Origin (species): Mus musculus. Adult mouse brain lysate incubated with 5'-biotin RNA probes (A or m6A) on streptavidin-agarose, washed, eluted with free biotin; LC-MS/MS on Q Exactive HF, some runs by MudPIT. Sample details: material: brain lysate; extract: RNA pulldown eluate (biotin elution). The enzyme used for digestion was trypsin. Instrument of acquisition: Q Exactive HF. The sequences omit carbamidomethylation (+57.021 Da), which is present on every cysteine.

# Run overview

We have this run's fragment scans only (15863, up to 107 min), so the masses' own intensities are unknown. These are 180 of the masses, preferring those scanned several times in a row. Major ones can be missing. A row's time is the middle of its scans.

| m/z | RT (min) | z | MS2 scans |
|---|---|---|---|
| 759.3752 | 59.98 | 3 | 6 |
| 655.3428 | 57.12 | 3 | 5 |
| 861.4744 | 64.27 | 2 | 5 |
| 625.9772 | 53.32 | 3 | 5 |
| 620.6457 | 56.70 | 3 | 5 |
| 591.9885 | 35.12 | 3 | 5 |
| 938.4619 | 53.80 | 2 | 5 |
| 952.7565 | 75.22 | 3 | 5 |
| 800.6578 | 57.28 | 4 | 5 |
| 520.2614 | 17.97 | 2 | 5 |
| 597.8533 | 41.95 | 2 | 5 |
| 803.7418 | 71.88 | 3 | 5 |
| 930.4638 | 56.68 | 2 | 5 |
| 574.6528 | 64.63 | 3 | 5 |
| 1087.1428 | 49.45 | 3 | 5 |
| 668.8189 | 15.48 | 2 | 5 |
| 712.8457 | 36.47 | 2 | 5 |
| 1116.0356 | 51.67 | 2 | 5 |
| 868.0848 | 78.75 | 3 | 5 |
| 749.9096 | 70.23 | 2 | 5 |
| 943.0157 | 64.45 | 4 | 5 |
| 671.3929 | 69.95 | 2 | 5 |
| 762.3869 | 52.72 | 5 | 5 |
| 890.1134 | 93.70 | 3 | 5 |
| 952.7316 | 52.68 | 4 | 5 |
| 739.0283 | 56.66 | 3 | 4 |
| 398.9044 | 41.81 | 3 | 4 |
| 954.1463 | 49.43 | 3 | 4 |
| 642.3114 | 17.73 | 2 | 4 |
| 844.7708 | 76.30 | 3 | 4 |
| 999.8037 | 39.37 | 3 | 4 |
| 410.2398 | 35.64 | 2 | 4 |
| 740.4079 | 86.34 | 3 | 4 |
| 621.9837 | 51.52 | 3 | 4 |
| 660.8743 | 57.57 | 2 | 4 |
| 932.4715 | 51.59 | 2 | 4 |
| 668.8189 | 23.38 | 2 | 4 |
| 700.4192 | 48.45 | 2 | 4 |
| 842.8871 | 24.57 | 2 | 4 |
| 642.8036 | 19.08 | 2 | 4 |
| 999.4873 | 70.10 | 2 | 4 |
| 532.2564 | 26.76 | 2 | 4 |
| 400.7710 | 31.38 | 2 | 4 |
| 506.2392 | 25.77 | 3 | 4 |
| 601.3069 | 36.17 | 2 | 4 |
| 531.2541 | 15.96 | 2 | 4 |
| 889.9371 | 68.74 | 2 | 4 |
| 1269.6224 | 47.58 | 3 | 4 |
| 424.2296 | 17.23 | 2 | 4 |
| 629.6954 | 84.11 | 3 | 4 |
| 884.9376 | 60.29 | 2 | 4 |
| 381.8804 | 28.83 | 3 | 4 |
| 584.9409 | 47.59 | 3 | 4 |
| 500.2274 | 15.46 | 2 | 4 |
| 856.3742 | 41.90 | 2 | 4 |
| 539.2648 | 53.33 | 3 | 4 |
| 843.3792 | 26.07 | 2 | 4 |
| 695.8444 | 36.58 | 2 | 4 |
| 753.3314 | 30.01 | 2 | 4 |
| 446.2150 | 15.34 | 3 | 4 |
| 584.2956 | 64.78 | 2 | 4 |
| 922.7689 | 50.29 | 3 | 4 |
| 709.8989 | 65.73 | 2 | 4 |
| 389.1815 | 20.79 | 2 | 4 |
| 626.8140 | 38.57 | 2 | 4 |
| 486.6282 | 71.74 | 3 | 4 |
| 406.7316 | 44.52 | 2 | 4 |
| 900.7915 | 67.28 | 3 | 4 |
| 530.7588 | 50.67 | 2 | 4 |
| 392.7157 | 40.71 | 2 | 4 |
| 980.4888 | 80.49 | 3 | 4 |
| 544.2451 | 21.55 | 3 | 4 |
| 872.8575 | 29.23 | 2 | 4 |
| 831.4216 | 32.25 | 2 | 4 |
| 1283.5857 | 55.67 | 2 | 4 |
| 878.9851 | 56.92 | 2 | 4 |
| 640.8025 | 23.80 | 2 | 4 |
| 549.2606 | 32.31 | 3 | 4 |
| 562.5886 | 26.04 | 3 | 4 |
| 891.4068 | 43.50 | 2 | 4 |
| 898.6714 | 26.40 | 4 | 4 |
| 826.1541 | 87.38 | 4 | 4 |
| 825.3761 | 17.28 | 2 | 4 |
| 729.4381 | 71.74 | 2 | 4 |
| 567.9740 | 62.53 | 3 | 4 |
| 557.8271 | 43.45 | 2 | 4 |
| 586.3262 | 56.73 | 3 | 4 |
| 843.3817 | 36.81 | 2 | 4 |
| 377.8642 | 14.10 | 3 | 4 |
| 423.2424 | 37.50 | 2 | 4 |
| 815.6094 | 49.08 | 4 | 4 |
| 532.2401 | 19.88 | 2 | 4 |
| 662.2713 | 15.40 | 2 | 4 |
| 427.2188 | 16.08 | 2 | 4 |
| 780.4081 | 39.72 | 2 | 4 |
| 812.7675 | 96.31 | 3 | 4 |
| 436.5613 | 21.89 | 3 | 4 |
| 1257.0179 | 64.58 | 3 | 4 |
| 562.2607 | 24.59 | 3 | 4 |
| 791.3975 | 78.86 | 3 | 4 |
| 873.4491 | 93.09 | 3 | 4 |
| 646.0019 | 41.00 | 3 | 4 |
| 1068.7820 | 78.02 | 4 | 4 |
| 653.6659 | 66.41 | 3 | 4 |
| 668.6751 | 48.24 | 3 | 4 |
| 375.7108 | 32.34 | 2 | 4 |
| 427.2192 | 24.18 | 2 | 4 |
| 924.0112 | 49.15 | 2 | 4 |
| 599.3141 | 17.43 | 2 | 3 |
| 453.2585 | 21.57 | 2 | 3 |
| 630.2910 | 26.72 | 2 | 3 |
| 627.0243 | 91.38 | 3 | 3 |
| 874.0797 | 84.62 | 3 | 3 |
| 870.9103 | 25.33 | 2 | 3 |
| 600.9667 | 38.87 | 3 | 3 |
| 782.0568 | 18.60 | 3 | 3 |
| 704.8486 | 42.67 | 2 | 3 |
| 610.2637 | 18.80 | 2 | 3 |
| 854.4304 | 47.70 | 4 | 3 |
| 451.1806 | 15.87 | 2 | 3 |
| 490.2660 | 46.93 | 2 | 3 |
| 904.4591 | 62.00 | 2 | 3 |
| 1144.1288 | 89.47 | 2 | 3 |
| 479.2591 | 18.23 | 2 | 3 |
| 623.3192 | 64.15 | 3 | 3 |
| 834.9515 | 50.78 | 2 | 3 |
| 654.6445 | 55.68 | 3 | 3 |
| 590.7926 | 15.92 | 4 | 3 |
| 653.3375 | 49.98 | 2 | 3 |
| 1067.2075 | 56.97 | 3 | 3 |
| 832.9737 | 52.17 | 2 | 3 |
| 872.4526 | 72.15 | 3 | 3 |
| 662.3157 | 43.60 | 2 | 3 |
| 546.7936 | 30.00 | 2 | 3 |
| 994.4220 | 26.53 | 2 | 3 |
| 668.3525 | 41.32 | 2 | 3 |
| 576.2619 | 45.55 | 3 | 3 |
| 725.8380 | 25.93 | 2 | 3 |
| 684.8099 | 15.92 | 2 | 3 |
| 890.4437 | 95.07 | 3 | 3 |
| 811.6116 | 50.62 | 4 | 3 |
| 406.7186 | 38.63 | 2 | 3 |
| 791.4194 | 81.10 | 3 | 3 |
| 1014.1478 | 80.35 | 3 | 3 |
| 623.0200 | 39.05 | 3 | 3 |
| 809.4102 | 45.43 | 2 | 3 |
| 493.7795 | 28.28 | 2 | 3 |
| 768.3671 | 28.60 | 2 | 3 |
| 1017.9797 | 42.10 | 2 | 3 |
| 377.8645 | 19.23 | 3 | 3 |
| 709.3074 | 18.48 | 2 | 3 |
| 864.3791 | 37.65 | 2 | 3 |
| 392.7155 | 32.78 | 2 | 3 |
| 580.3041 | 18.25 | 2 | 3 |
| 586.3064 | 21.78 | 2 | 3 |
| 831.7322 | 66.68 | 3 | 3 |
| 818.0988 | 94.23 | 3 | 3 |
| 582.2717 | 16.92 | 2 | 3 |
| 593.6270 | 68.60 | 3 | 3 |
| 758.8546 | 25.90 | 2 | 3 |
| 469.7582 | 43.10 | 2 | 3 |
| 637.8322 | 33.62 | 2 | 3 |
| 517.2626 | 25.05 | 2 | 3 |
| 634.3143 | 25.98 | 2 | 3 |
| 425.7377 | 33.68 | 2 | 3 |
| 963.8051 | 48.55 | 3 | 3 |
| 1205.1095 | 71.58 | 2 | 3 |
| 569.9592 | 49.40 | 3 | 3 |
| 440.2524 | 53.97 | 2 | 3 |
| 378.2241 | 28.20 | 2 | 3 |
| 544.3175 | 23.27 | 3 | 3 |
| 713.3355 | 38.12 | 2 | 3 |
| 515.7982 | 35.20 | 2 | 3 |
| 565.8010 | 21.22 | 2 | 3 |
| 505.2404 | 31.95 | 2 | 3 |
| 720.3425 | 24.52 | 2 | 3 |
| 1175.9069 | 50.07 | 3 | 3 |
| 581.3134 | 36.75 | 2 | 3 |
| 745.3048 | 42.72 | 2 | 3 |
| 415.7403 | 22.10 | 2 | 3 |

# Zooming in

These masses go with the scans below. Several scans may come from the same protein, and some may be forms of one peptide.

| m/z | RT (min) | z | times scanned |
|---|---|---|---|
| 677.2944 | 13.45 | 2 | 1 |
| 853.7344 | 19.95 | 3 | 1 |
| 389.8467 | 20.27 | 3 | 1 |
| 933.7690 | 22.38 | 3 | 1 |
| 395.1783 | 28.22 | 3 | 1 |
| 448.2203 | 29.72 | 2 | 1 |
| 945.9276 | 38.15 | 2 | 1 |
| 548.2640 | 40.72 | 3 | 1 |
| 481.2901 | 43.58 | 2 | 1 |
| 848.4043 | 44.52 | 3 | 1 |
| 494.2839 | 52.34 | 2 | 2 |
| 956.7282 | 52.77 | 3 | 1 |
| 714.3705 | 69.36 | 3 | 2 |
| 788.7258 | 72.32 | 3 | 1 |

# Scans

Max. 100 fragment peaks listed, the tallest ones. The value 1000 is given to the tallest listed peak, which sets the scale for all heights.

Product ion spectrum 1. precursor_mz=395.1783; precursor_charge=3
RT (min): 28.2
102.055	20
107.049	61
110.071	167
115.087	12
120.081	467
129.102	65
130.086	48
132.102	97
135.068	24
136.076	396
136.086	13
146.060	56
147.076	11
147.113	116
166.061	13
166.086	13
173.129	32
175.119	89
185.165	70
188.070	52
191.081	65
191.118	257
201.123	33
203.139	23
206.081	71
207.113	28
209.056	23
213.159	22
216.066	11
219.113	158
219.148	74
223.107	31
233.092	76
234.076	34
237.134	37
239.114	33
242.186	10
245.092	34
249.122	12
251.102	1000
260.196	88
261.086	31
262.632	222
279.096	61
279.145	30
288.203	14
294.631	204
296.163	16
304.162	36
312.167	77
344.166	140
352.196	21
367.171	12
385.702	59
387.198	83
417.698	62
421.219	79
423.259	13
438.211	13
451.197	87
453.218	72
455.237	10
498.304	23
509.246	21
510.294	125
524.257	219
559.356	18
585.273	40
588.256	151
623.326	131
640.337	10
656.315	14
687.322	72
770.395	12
Candidate peptides:
1. DYAFVHM[Oxidation]ER 99%
Fragment ions: imm E = 102.06; imm H = 110.07; imm F = 120.08; imm Y = 136.08; y1 = 175.12; int. AF-CO = 191.12; int. AF = 219.11; int. VH = 237.13; a2 = 251.10; b2-H2O = 261.09; y4-CH4SO++ = 262.63; b2 = 279.10; y4++ = 294.63; y2 = 304.16; y5-CH4SO++ = 312.17; y5++ = 344.17; b6++ = 367.17; y6-CH4SO++ = 385.70; y3-CH4SO = 387.20; y6++ = 417.70; y7-CH4SO++ = 421.22; y3 = 451.20; y7++ = 453.22; int. AFVH = 455.24; y4-CH4SO = 524.26; y4 = 588.26; y5-CH4SO = 623.33; y5 = 687.32; y6-CH4SO = 770.40

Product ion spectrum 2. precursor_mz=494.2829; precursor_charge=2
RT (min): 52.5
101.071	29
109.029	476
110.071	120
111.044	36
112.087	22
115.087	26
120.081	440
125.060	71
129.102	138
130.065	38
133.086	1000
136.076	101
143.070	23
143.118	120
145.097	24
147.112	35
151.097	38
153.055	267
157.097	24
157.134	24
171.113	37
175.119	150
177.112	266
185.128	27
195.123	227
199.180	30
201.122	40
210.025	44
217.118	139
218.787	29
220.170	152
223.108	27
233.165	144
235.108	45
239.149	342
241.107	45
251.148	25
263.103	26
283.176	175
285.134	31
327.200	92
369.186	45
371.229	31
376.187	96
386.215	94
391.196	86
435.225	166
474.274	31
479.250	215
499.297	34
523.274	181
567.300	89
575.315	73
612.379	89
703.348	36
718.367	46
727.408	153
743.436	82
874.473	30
Candidate peptides:
1. IFDLLPNR 99%
Fragment ions: imm R-NH3 = 112.09; imm F = 120.08; y1 = 175.12; a2 = 233.17; y3-NH3 = 369.19; b3 = 376.19; y3 = 386.22; y4 = 499.30; y5 = 612.38; y6 = 727.41; y7 = 874.47

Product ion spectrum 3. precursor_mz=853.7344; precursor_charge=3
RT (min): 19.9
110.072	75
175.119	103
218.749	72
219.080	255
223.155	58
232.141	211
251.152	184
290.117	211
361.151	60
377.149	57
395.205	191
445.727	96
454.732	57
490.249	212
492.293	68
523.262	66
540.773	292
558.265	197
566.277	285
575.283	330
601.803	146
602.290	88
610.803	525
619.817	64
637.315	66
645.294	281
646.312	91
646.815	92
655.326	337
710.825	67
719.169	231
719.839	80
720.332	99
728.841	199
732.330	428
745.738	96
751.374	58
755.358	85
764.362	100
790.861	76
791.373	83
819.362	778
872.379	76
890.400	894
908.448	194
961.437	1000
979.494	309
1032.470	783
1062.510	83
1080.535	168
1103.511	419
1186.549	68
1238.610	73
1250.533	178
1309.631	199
Candidate peptides:
1. HLLQNSGSAATSAAM[Oxidation]AAAASSSYYGR 99%
Fragment ions: imm H = 110.07; y1 = 175.12; int. AM[Oxidation] = 219.08; a2 = 223.16; y2 = 232.14; b2 = 251.15; int. AAM[Oxidation] = 290.12; int. AAM[Oxidation]A = 361.15; int. SAAM[Oxidation] = 377.15; y3 = 395.21; b9-H2O++ = 445.73; b9++ = 454.73; b10++ = 490.25; b4 = 492.29; b11++ = 540.77; y4 = 558.27; b12-H2O++ = 575.28; b13-H2O++ = 610.80; b13++ = 619.82; y5 = 645.29; b14-H2O++ = 646.31; b14-NH3++ = 646.82; b14++ = 655.33; b15-H2O++ = 719.84; b15-NH3++ = 720.33; b15++ = 728.84; y6 = 732.33; b16-H2O++ = 755.36; b16++ = 764.36; y16++ = 790.86; b17-NH3++ = 791.37; y7 = 819.36; y8-H2O = 872.38; y8 = 890.40; b9 = 908.45; y9 = 961.44; b10 = 979.49; y10 = 1032.47; b11 = 1080.54; y11 = 1103.51; y12-CH4SO = 1186.55; b13 = 1238.61; y12 = 1250.53; b14 = 1309.63

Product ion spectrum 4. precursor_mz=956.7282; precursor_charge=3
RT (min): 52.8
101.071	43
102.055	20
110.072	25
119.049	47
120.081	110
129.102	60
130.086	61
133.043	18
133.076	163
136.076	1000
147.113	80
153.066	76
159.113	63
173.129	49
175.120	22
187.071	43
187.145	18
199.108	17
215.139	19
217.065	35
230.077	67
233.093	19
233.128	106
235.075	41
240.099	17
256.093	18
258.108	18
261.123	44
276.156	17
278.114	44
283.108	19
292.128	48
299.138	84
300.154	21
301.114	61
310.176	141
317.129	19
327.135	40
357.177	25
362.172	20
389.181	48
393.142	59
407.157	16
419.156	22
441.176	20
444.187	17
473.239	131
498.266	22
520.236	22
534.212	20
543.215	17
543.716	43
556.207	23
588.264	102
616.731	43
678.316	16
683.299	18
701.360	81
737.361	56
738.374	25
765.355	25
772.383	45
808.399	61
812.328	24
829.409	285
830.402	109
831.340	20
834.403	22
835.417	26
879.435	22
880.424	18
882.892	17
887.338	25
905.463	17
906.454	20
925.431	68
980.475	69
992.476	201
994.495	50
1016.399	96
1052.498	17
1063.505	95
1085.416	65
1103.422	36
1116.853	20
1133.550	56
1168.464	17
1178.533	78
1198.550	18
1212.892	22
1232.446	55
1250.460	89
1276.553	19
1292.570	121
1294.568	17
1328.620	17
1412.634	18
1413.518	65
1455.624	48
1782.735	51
Candidate peptides:
1. TPYTM[Oxidation]GYGESM[Oxidation]YYNDAYGALDYYK 99%
Fragment ions: imm E = 102.06; y1-H2O = 129.10; y1-NH3 = 130.09; imm Y = 136.08; y1 = 147.11; int. GE = 187.07; b2 = 199.11; int. SM[Oxidation]-H2O = 217.07; int. ND = 230.08; int. PY-CO = 233.13; int. SM[Oxidation] = 235.08; int. PY = 261.12; int. YN = 278.11; int. AYG = 292.13; int. YY-CO = 299.14; int. ALD = 300.15; int. NDA = 301.11; y2 = 310.18; int. YY = 327.14; int. GALD = 357.18; b3 = 362.17; int. YND = 393.14; int. GYGE = 407.16; int. YYN = 441.18; y3 = 473.24; y4 = 588.26; y5 = 701.36; y6 = 772.38; b7-H2O = 812.33; y7 = 829.41; y8 = 992.48; b9 = 1016.40; y9 = 1063.51; b10-H2O = 1085.42; b10 = 1103.42; y10 = 1178.53; b11-H2O = 1232.45; b11 = 1250.46; y11 = 1292.57; b12 = 1413.52; y12 = 1455.62

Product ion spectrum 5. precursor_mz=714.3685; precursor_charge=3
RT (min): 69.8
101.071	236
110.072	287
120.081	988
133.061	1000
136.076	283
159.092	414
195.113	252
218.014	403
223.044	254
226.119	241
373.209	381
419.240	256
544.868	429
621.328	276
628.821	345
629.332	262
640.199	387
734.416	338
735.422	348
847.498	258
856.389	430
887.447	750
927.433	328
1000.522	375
Candidate peptides:
1. LPLM[Oxidation]SLTDLLTAAM[Oxidation]QHPEK 90%
Fragment ions: imm Q = 101.07; imm H = 110.07; y3 = 373.21; y7 = 856.39; b8 = 887.45; y8 = 927.43; b9 = 1000.52

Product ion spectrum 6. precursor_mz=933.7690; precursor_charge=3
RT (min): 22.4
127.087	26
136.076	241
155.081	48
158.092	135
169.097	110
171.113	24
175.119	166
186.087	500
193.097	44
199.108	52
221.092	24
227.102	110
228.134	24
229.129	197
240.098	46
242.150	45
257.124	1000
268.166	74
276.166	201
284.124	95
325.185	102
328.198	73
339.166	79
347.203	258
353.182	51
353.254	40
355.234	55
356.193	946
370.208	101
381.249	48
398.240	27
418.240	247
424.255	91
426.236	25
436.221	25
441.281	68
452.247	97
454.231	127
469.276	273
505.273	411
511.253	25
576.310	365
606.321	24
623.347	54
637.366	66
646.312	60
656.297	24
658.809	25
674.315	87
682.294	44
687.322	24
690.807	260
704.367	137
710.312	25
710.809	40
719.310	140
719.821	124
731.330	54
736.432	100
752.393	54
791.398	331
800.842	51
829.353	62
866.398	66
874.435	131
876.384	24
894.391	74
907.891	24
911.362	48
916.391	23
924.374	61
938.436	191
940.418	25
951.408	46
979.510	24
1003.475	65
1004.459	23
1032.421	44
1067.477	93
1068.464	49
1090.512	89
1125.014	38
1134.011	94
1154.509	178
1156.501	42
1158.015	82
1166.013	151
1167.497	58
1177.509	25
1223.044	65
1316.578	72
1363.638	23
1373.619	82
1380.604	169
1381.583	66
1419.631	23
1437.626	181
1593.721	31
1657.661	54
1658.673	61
Candidate peptides:
1. NAAVLPAVGEGYGYGPESEM[Oxidation]SQASAATR 99%
Fragment ions: int. GP-CO = 127.09; imm Y = 136.08; int. GP = 155.08; a2 = 158.09; int. PA = 169.10; int. AV = 171.11; y1 = 175.12; b2 = 186.09; int. GY-CO = 193.10; int. PE-CO = 199.11; int. GY = 221.09; int. PE = 227.10; int. AVG = 228.13; a3 = 229.13; b3-NH3 = 240.10; int. AAV = 242.15; b3 = 257.12; int. PAV = 268.17; y2 = 276.17; int. GPE = 284.12; int. PAVG = 325.19; a4 = 328.20; b4-NH3 = 339.17; y3 = 347.20; int. AAVL = 355.23; b4 = 356.19; int. AVLP = 381.25; y4 = 418.24; a5 = 441.28; b5-NH3 = 452.25; int. PAVGE = 454.23; b5 = 469.28; y5 = 505.27; int. PAVGEG = 511.25; y6 = 576.31; b7 = 637.37; y13-CH4SO++ = 658.81; y13-NH3++ = 682.29; y14-CH4SO++ = 687.32; y13++ = 690.81; y7 = 704.37; y14-H2O++ = 710.31; y14-NH3++ = 710.81; y14++ = 719.31; b8 = 736.43; y8 = 791.40; y15++ = 800.84; y16++ = 829.35; y9-CH4SO = 874.44; y9 = 938.44; y10-CH4SO = 1003.48; y10 = 1067.48; y11-CH4SO = 1090.51; y23-CH4SO++ = 1134.01; y11 = 1154.51; y23++ = 1166.01; y14-CH4SO = 1373.62; y13 = 1380.60; y14 = 1437.63; y16-CH4SO = 1593.72

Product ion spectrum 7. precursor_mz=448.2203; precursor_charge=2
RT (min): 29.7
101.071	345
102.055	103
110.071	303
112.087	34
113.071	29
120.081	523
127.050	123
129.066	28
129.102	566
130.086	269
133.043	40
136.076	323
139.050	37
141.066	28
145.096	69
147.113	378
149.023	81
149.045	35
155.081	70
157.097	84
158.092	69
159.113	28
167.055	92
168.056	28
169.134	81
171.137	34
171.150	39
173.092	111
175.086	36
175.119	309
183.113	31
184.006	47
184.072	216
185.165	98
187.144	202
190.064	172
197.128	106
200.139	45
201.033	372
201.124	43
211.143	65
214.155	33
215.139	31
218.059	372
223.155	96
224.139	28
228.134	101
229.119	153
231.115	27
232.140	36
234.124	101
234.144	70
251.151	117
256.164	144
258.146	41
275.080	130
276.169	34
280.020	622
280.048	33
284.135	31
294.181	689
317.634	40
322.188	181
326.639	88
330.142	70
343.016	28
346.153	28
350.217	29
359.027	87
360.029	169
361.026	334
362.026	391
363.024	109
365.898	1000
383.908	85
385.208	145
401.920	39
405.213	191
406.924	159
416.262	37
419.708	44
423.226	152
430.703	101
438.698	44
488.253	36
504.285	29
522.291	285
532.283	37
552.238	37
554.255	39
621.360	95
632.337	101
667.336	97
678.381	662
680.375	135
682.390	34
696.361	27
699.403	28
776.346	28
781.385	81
Candidate peptides:
1. GCGVVEFK 99%
Fragment ions: imm E = 102.06; imm F = 120.08; y1-H2O = 129.10; y1-NH3 = 130.09; imm C(cam) = 133.04; y1 = 147.11; a2 = 190.06; b2 = 218.06; int. GVV = 256.16; b3 = 275.08; y2-H2O = 276.17; y2 = 294.18; int. GVVE = 385.21; y3-H2O = 405.21; y7++ = 419.71; y3 = 423.23; y4-H2O = 504.29; y4 = 522.29; y5 = 621.36; y6 = 678.38

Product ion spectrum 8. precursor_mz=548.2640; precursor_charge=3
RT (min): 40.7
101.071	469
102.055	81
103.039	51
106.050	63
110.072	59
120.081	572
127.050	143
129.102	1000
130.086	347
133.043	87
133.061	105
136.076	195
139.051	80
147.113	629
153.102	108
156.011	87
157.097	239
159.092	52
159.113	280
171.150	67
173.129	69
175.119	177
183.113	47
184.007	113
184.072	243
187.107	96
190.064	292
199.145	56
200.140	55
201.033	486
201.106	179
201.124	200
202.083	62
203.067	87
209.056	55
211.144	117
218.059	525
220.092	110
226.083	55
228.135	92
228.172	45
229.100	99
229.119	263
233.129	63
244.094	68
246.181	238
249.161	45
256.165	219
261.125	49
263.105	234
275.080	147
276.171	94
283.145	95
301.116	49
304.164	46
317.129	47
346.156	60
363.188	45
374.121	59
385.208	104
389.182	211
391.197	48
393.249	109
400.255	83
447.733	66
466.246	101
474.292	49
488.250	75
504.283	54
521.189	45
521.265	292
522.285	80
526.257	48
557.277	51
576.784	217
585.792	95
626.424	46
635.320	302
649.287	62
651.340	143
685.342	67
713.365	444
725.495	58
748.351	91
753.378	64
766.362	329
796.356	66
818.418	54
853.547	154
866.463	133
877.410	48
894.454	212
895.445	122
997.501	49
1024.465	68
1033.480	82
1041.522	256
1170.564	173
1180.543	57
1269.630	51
Relative to scan 7, this peptide measures about 747.34 Da heavier. Recurring here: that scan's b2, b3 and y1. Shifted by that mass: scan 7's y2 to 1041.52 (y8 here), y3 to 1170.56 (y9 here), y4 to 1269.63 (y10 here).
Candidate peptides:
1. GCGVVEFKDEEFVK 99%
Fragment ions: imm E = 102.06; imm F = 120.08; y1-H2O = 129.10; y1-NH3 = 130.09; imm C(cam) = 133.04; y1 = 147.11; a2 = 190.06; b2 = 218.06; y2-H2O = 228.17; y2 = 246.18; int. GVV = 256.17; b3 = 275.08; int. CGV = 317.13; int. DEE = 374.12; int. GVVE = 385.21; int. FKD = 391.20; y3 = 393.25; y7++ = 447.73; y4-H2O = 504.28; int. DEEF = 521.19; y8++ = 521.27; y9-H2O++ = 576.78; y9++ = 585.79; y10++ = 635.32; y5 = 651.34; y12++ = 713.37; y6-H2O = 748.35; y6 = 766.36; y7 = 894.45; y8 = 1041.52; y9 = 1170.56; y10 = 1269.63
Another precursor seems to contribute: DQGAVLLGPVK (2+), giving b2 = 244.09; b3 = 301.12; y4 = 400.26; y6 = 626.42; y7 = 725.50; y9 = 853.55

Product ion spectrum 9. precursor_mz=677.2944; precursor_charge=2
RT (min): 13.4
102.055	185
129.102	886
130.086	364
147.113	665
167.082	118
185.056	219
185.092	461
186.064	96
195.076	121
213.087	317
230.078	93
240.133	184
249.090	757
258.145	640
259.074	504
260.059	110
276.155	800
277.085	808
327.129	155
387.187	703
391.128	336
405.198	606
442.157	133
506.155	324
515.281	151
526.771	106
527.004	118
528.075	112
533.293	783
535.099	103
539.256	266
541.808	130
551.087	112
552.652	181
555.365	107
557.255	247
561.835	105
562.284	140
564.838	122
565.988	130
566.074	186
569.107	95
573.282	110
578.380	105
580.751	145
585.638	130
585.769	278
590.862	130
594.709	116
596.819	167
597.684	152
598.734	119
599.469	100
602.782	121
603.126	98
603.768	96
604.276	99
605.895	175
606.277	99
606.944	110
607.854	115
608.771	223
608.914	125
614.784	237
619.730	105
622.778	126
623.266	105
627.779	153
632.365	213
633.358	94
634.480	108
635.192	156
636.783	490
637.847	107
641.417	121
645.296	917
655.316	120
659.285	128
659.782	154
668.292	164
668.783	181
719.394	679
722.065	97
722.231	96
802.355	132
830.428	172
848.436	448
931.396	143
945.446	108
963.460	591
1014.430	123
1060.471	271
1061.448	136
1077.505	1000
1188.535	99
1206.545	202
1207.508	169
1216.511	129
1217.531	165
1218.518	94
Candidate peptides:
1. M[Oxidation]ENDESVKEEK 99%
Fragment ions: imm E = 102.06; y1-H2O = 129.10; y1-NH3 = 130.09; y1 = 147.11; b2-CH4SO = 213.09; int. ND = 230.08; a2 = 249.09; y2-H2O = 258.15; b2-H2O = 259.07; y2 = 276.16; b2 = 277.09; b3-CH4SO = 327.13; y3-H2O = 387.19; b3 = 391.13; y3 = 405.20; b4-CH4SO = 442.16; b4 = 506.16; y4-H2O = 515.28; y4 = 533.29; y9++ = 539.26; y5 = 632.37; b5 = 635.19; prec-CH4SO++ = 645.30; prec-H2O++ = 668.29; prec-NH3++ = 668.78; y6 = 719.39; b6 = 722.23; y7-H2O = 830.43; y7 = 848.44; y8-H2O = 945.45; y8 = 963.46; b9-CH4SO = 1014.43; y9-NH3 = 1060.47; y9 = 1077.51; y10-H2O = 1188.54; y10 = 1206.55

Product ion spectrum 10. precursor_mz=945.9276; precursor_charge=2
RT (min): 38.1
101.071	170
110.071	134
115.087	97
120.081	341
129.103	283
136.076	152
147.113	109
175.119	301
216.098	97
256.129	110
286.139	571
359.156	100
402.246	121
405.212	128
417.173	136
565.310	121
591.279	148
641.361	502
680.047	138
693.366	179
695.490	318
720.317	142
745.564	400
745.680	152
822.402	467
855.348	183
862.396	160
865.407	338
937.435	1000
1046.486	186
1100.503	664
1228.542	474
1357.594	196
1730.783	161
Candidate peptides:
1. VADFTEQYN[Deamidated]EQYGAVR 99%
Fragment ions: imm Q = 101.07; imm F = 120.08; imm Y = 136.08; y1 = 175.12; b3 = 286.14; int. TEQ = 359.16; y4 = 402.25; y5 = 565.31; y6 = 693.37; y7 = 822.40; y8 = 937.44; y9 = 1100.50; y10 = 1228.54; y11 = 1357.59

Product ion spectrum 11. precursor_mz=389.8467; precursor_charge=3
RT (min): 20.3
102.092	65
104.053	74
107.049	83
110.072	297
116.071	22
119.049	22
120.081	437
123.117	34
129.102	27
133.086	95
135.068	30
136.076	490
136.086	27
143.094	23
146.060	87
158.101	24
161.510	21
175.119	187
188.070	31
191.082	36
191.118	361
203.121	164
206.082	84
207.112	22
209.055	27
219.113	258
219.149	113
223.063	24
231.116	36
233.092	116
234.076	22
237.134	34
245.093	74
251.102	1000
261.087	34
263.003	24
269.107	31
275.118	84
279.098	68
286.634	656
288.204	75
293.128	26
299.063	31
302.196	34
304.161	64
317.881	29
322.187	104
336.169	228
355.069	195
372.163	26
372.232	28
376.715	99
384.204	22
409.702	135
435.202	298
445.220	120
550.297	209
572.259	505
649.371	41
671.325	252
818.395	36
Against scan 1, the neutral mass is about 15.99 Da lighter. The peaks in common include that scan's b2, y1 and y2. Moved by the same mass, divided by the ion's charge: that scan's y3 to 435.20, y4 to 572.26, y4++ to 286.63, y5 to 671.33, y5++ to 336.17.
Candidate peptides:
1. DYAFVHMER 99%
Fragment ions: imm M = 104.05; imm H = 110.07; imm F = 120.08; imm Y = 136.08; y1 = 175.12; int. AF-CO = 191.12; int. AF = 219.11; int. VH = 237.13; a2 = 251.10; b2-H2O = 261.09; int. HM = 269.11; b2 = 279.10; y4++ = 286.63; y2 = 304.16; y5++ = 336.17; int. FVH = 384.20; y6++ = 409.70; y3 = 435.20; y7++ = 445.22; y4 = 572.26; y5 = 671.33; y6 = 818.40

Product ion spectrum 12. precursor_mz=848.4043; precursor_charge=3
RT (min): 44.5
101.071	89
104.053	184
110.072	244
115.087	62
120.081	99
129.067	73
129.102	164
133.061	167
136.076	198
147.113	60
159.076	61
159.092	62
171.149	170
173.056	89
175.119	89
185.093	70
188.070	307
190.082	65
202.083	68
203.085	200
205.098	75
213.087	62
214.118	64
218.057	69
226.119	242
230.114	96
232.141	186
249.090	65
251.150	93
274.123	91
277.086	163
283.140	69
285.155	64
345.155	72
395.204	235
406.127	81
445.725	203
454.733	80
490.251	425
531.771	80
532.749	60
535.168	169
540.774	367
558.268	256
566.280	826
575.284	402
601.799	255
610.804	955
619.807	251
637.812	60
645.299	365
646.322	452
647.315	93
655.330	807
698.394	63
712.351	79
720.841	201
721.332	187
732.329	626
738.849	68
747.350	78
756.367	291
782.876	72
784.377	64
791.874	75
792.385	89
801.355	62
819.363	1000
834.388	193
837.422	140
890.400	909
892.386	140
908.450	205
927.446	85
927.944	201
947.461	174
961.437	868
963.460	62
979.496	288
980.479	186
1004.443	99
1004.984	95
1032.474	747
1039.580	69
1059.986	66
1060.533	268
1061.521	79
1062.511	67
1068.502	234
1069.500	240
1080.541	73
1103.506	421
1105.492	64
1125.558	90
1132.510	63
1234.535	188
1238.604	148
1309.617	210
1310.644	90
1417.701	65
Relative to scan 3, the neutral mass is about 15.99 Da lighter. Recurring here: that scan's y4, y5, y6, y7, y8, y9, y10 and y11. Shifted by that mass, divided by the ion's charge: that scan's b15++ to 720.84, b16++ to 756.37.
Candidate peptides:
1. HLLQNSGSAATSAAMAAAASSSYYGR 99%
Fragment ions: imm Q = 101.07; imm M = 104.05; imm H = 110.07; imm Y = 136.08; int. SA = 159.08; y1 = 175.12; int. NS = 202.08; int. AM = 203.09; int. AAA = 214.12; int. SAA = 230.11; y2 = 232.14; b2 = 251.15; int. AAM = 274.12; int. AAAA = 285.16; y3 = 395.20; b9-H2O++ = 445.73; b9++ = 454.73; b10++ = 490.25; b11-H2O++ = 531.77; b11++ = 540.77; y4 = 558.27; b12-H2O++ = 575.28; b13-H2O++ = 610.80; b13++ = 619.81; y5 = 645.30; b14-H2O++ = 646.32; b14++ = 655.33; b15++ = 720.84; y6 = 732.33; b16++ = 756.37; b17-H2O++ = 782.88; y7-H2O = 801.36; y7 = 819.36; b8 = 837.42; y8 = 890.40; b9 = 908.45; y9 = 961.44; b10 = 979.50; y10 = 1032.47; b11 = 1080.54; y11 = 1103.51; b13 = 1238.60

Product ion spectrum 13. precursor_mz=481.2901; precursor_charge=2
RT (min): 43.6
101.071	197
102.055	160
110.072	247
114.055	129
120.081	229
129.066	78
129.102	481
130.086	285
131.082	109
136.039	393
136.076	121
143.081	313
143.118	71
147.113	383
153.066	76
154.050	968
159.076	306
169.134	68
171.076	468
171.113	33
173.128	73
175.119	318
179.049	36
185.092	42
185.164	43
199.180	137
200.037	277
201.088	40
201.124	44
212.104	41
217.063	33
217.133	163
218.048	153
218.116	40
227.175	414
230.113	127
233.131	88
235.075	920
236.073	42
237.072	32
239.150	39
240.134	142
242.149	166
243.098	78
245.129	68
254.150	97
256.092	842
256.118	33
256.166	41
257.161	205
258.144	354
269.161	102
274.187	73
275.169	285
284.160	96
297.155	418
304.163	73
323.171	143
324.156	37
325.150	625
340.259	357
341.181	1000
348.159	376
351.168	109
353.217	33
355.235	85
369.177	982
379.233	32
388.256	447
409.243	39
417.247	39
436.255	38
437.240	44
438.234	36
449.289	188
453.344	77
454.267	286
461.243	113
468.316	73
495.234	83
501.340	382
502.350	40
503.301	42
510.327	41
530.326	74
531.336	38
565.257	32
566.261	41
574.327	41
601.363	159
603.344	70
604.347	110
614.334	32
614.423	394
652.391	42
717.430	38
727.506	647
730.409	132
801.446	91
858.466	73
Candidate peptides:
1. SM[Oxidation]LLLLQK 99%
Fragment ions: imm Q = 101.07; y1-H2O = 129.10; y1-NH3 = 130.09; y1 = 147.11; b2-CH4SO = 171.08; b2-H2O = 217.06; b2 = 235.08; y2-H2O = 257.16; y2-NH3 = 258.14; y2 = 275.17; b3-CH4SO = 284.16; int. LLL = 340.26; b3 = 348.16; int. LLQ = 355.24; y3 = 388.26; prec-CH4SO++ = 449.29; int. LLLL = 453.34; b4 = 461.24; int. LLLQ = 468.32; y4 = 501.34; b5-CH4SO = 510.33; b5 = 574.33; y5 = 614.42; y6 = 727.51

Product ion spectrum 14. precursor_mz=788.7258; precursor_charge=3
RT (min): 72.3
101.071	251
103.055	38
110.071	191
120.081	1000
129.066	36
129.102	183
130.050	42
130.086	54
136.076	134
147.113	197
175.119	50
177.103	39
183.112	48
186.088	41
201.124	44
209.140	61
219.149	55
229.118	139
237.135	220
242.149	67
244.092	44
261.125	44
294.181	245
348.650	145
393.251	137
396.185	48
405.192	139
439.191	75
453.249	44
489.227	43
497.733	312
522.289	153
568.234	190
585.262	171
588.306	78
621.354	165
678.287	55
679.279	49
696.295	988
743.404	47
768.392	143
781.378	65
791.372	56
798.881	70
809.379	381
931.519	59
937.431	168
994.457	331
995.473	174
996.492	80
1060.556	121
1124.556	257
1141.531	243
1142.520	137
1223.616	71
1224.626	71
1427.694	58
Candidate peptides:
1. HVSDEQIQGFVENLM[Oxidation]VEVFK 99%
Fragment ions: imm Q = 101.07; imm H = 110.07; imm F = 120.08; y1-H2O = 129.10; y1-NH3 = 130.09; y1 = 147.11; int. QG = 186.09; int. VE-CO = 201.12; a2 = 209.14; int. VE = 229.12; b2 = 237.14; int. QI = 242.15; int. EN = 244.09; int. LM[Oxidation] = 261.13; y2 = 294.18; b6++ = 348.65; y3 = 393.25; b7-H2O++ = 396.19; b7++ = 405.19; b4 = 439.19; b9-NH3++ = 489.23; b9++ = 497.73; y4 = 522.29; b5 = 568.23; y5 = 621.35; b6-H2O = 678.29; b6-NH3 = 679.28; b6 = 696.30; y6 = 768.39; a7 = 781.38; b7-H2O = 791.37; b14++ = 798.88; b7 = 809.38; y8-CH4SO = 931.52; b8 = 937.43; b9 = 994.46; y9 = 1124.56; b10 = 1141.53; y10 = 1223.62; y10 13C = 1224.63

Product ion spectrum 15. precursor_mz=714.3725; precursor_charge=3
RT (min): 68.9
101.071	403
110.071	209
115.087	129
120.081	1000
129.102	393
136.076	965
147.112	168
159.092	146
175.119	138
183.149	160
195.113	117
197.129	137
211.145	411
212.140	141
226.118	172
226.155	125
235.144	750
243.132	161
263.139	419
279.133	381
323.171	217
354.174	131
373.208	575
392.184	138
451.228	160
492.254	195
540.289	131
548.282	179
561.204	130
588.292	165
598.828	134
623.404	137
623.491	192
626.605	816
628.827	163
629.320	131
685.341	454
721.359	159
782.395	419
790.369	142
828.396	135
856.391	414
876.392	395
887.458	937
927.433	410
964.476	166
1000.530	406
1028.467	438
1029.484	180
Same precursor as scan 5. Recurring here: scan 5's b8, b9, y3, y7 and y8.
Candidate peptides:
1. LPLM[Oxidation]SLTDLLTAAM[Oxidation]QHPEK 99%
Fragment ions: imm Q = 101.07; imm H = 110.07; y1-H2O = 129.10; y1 = 147.11; a2 = 183.15; b2 = 211.15; y3 = 373.21; y4-H2O = 492.25; b5-H2O = 540.29; y12++ = 685.34; y6-CH4SO = 721.36; y7 = 856.39; b8 = 887.46; y8 = 927.43; y9-CH4SO = 964.48; b9 = 1000.53; y9 = 1028.47

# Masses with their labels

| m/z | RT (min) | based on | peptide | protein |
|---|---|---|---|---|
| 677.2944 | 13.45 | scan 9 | M[Oxidation]ENDESVKEEK | Myef2 |
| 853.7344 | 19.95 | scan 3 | HLLQNSGSAATSAAM[Oxidation]AAAASSSYYGR | Rbm4b |
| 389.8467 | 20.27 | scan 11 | DYAFVHMER | Rbm4b (or a close relative) |
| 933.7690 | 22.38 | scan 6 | NAAVLPAVGEGYGYGPESEM[Oxidation]SQASAATR | Rbm4b |
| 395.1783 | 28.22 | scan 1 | DYAFVHM[Oxidation]ER | Rbm4b (or a close relative) |
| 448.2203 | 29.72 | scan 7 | GCGVVEFK | Myef2 |
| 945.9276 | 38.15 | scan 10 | VADFTEQYN[Deamidated]EQYGAVR | Rbm4b |
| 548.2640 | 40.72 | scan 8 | GCGVVEFKDEEFVK | Myef2 |
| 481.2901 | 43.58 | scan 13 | SM[Oxidation]LLLLQK | Focad |
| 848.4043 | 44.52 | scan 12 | HLLQNSGSAATSAAMAAAASSSYYGR | Rbm4b |
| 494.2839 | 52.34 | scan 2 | IFDLLPNR | Focad |
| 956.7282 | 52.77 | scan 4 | TPYTM[Oxidation]GYGESM[Oxidation]YYNDAYGALDYYK | Rbm4b |
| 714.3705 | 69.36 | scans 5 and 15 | LPLM[Oxidation]SLTDLLTAAM[Oxidation]QHPEK | Focad |
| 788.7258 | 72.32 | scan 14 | HVSDEQIQGFVENLM[Oxidation]VEVFK | Focad |

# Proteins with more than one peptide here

- Scans 1, 3, 4, 6, 10, 11 and 12: 5 peptides of RNA-binding protein 4B (Rbm4b, Q8VE92). These scans cover residues 112-120, 183-222, 274-299 and 307-334 of its 357 residues. 1 of the peptides could also come from a close relative.
- Scans 2, 5, 13, 14 and 15: 4 peptides of Focadhesin (Focad, A2AKG8). These scans cover residues 1473-1492, 1534-1541, 1592-1610 and 1733-1740 of its 1798 residues.
- Scans 7, 8 and 9: 3 peptides of Myelin expression factor 2 (Myef2, Q8C854). These scans cover residues 45-55 and 133-146 of its 591 residues.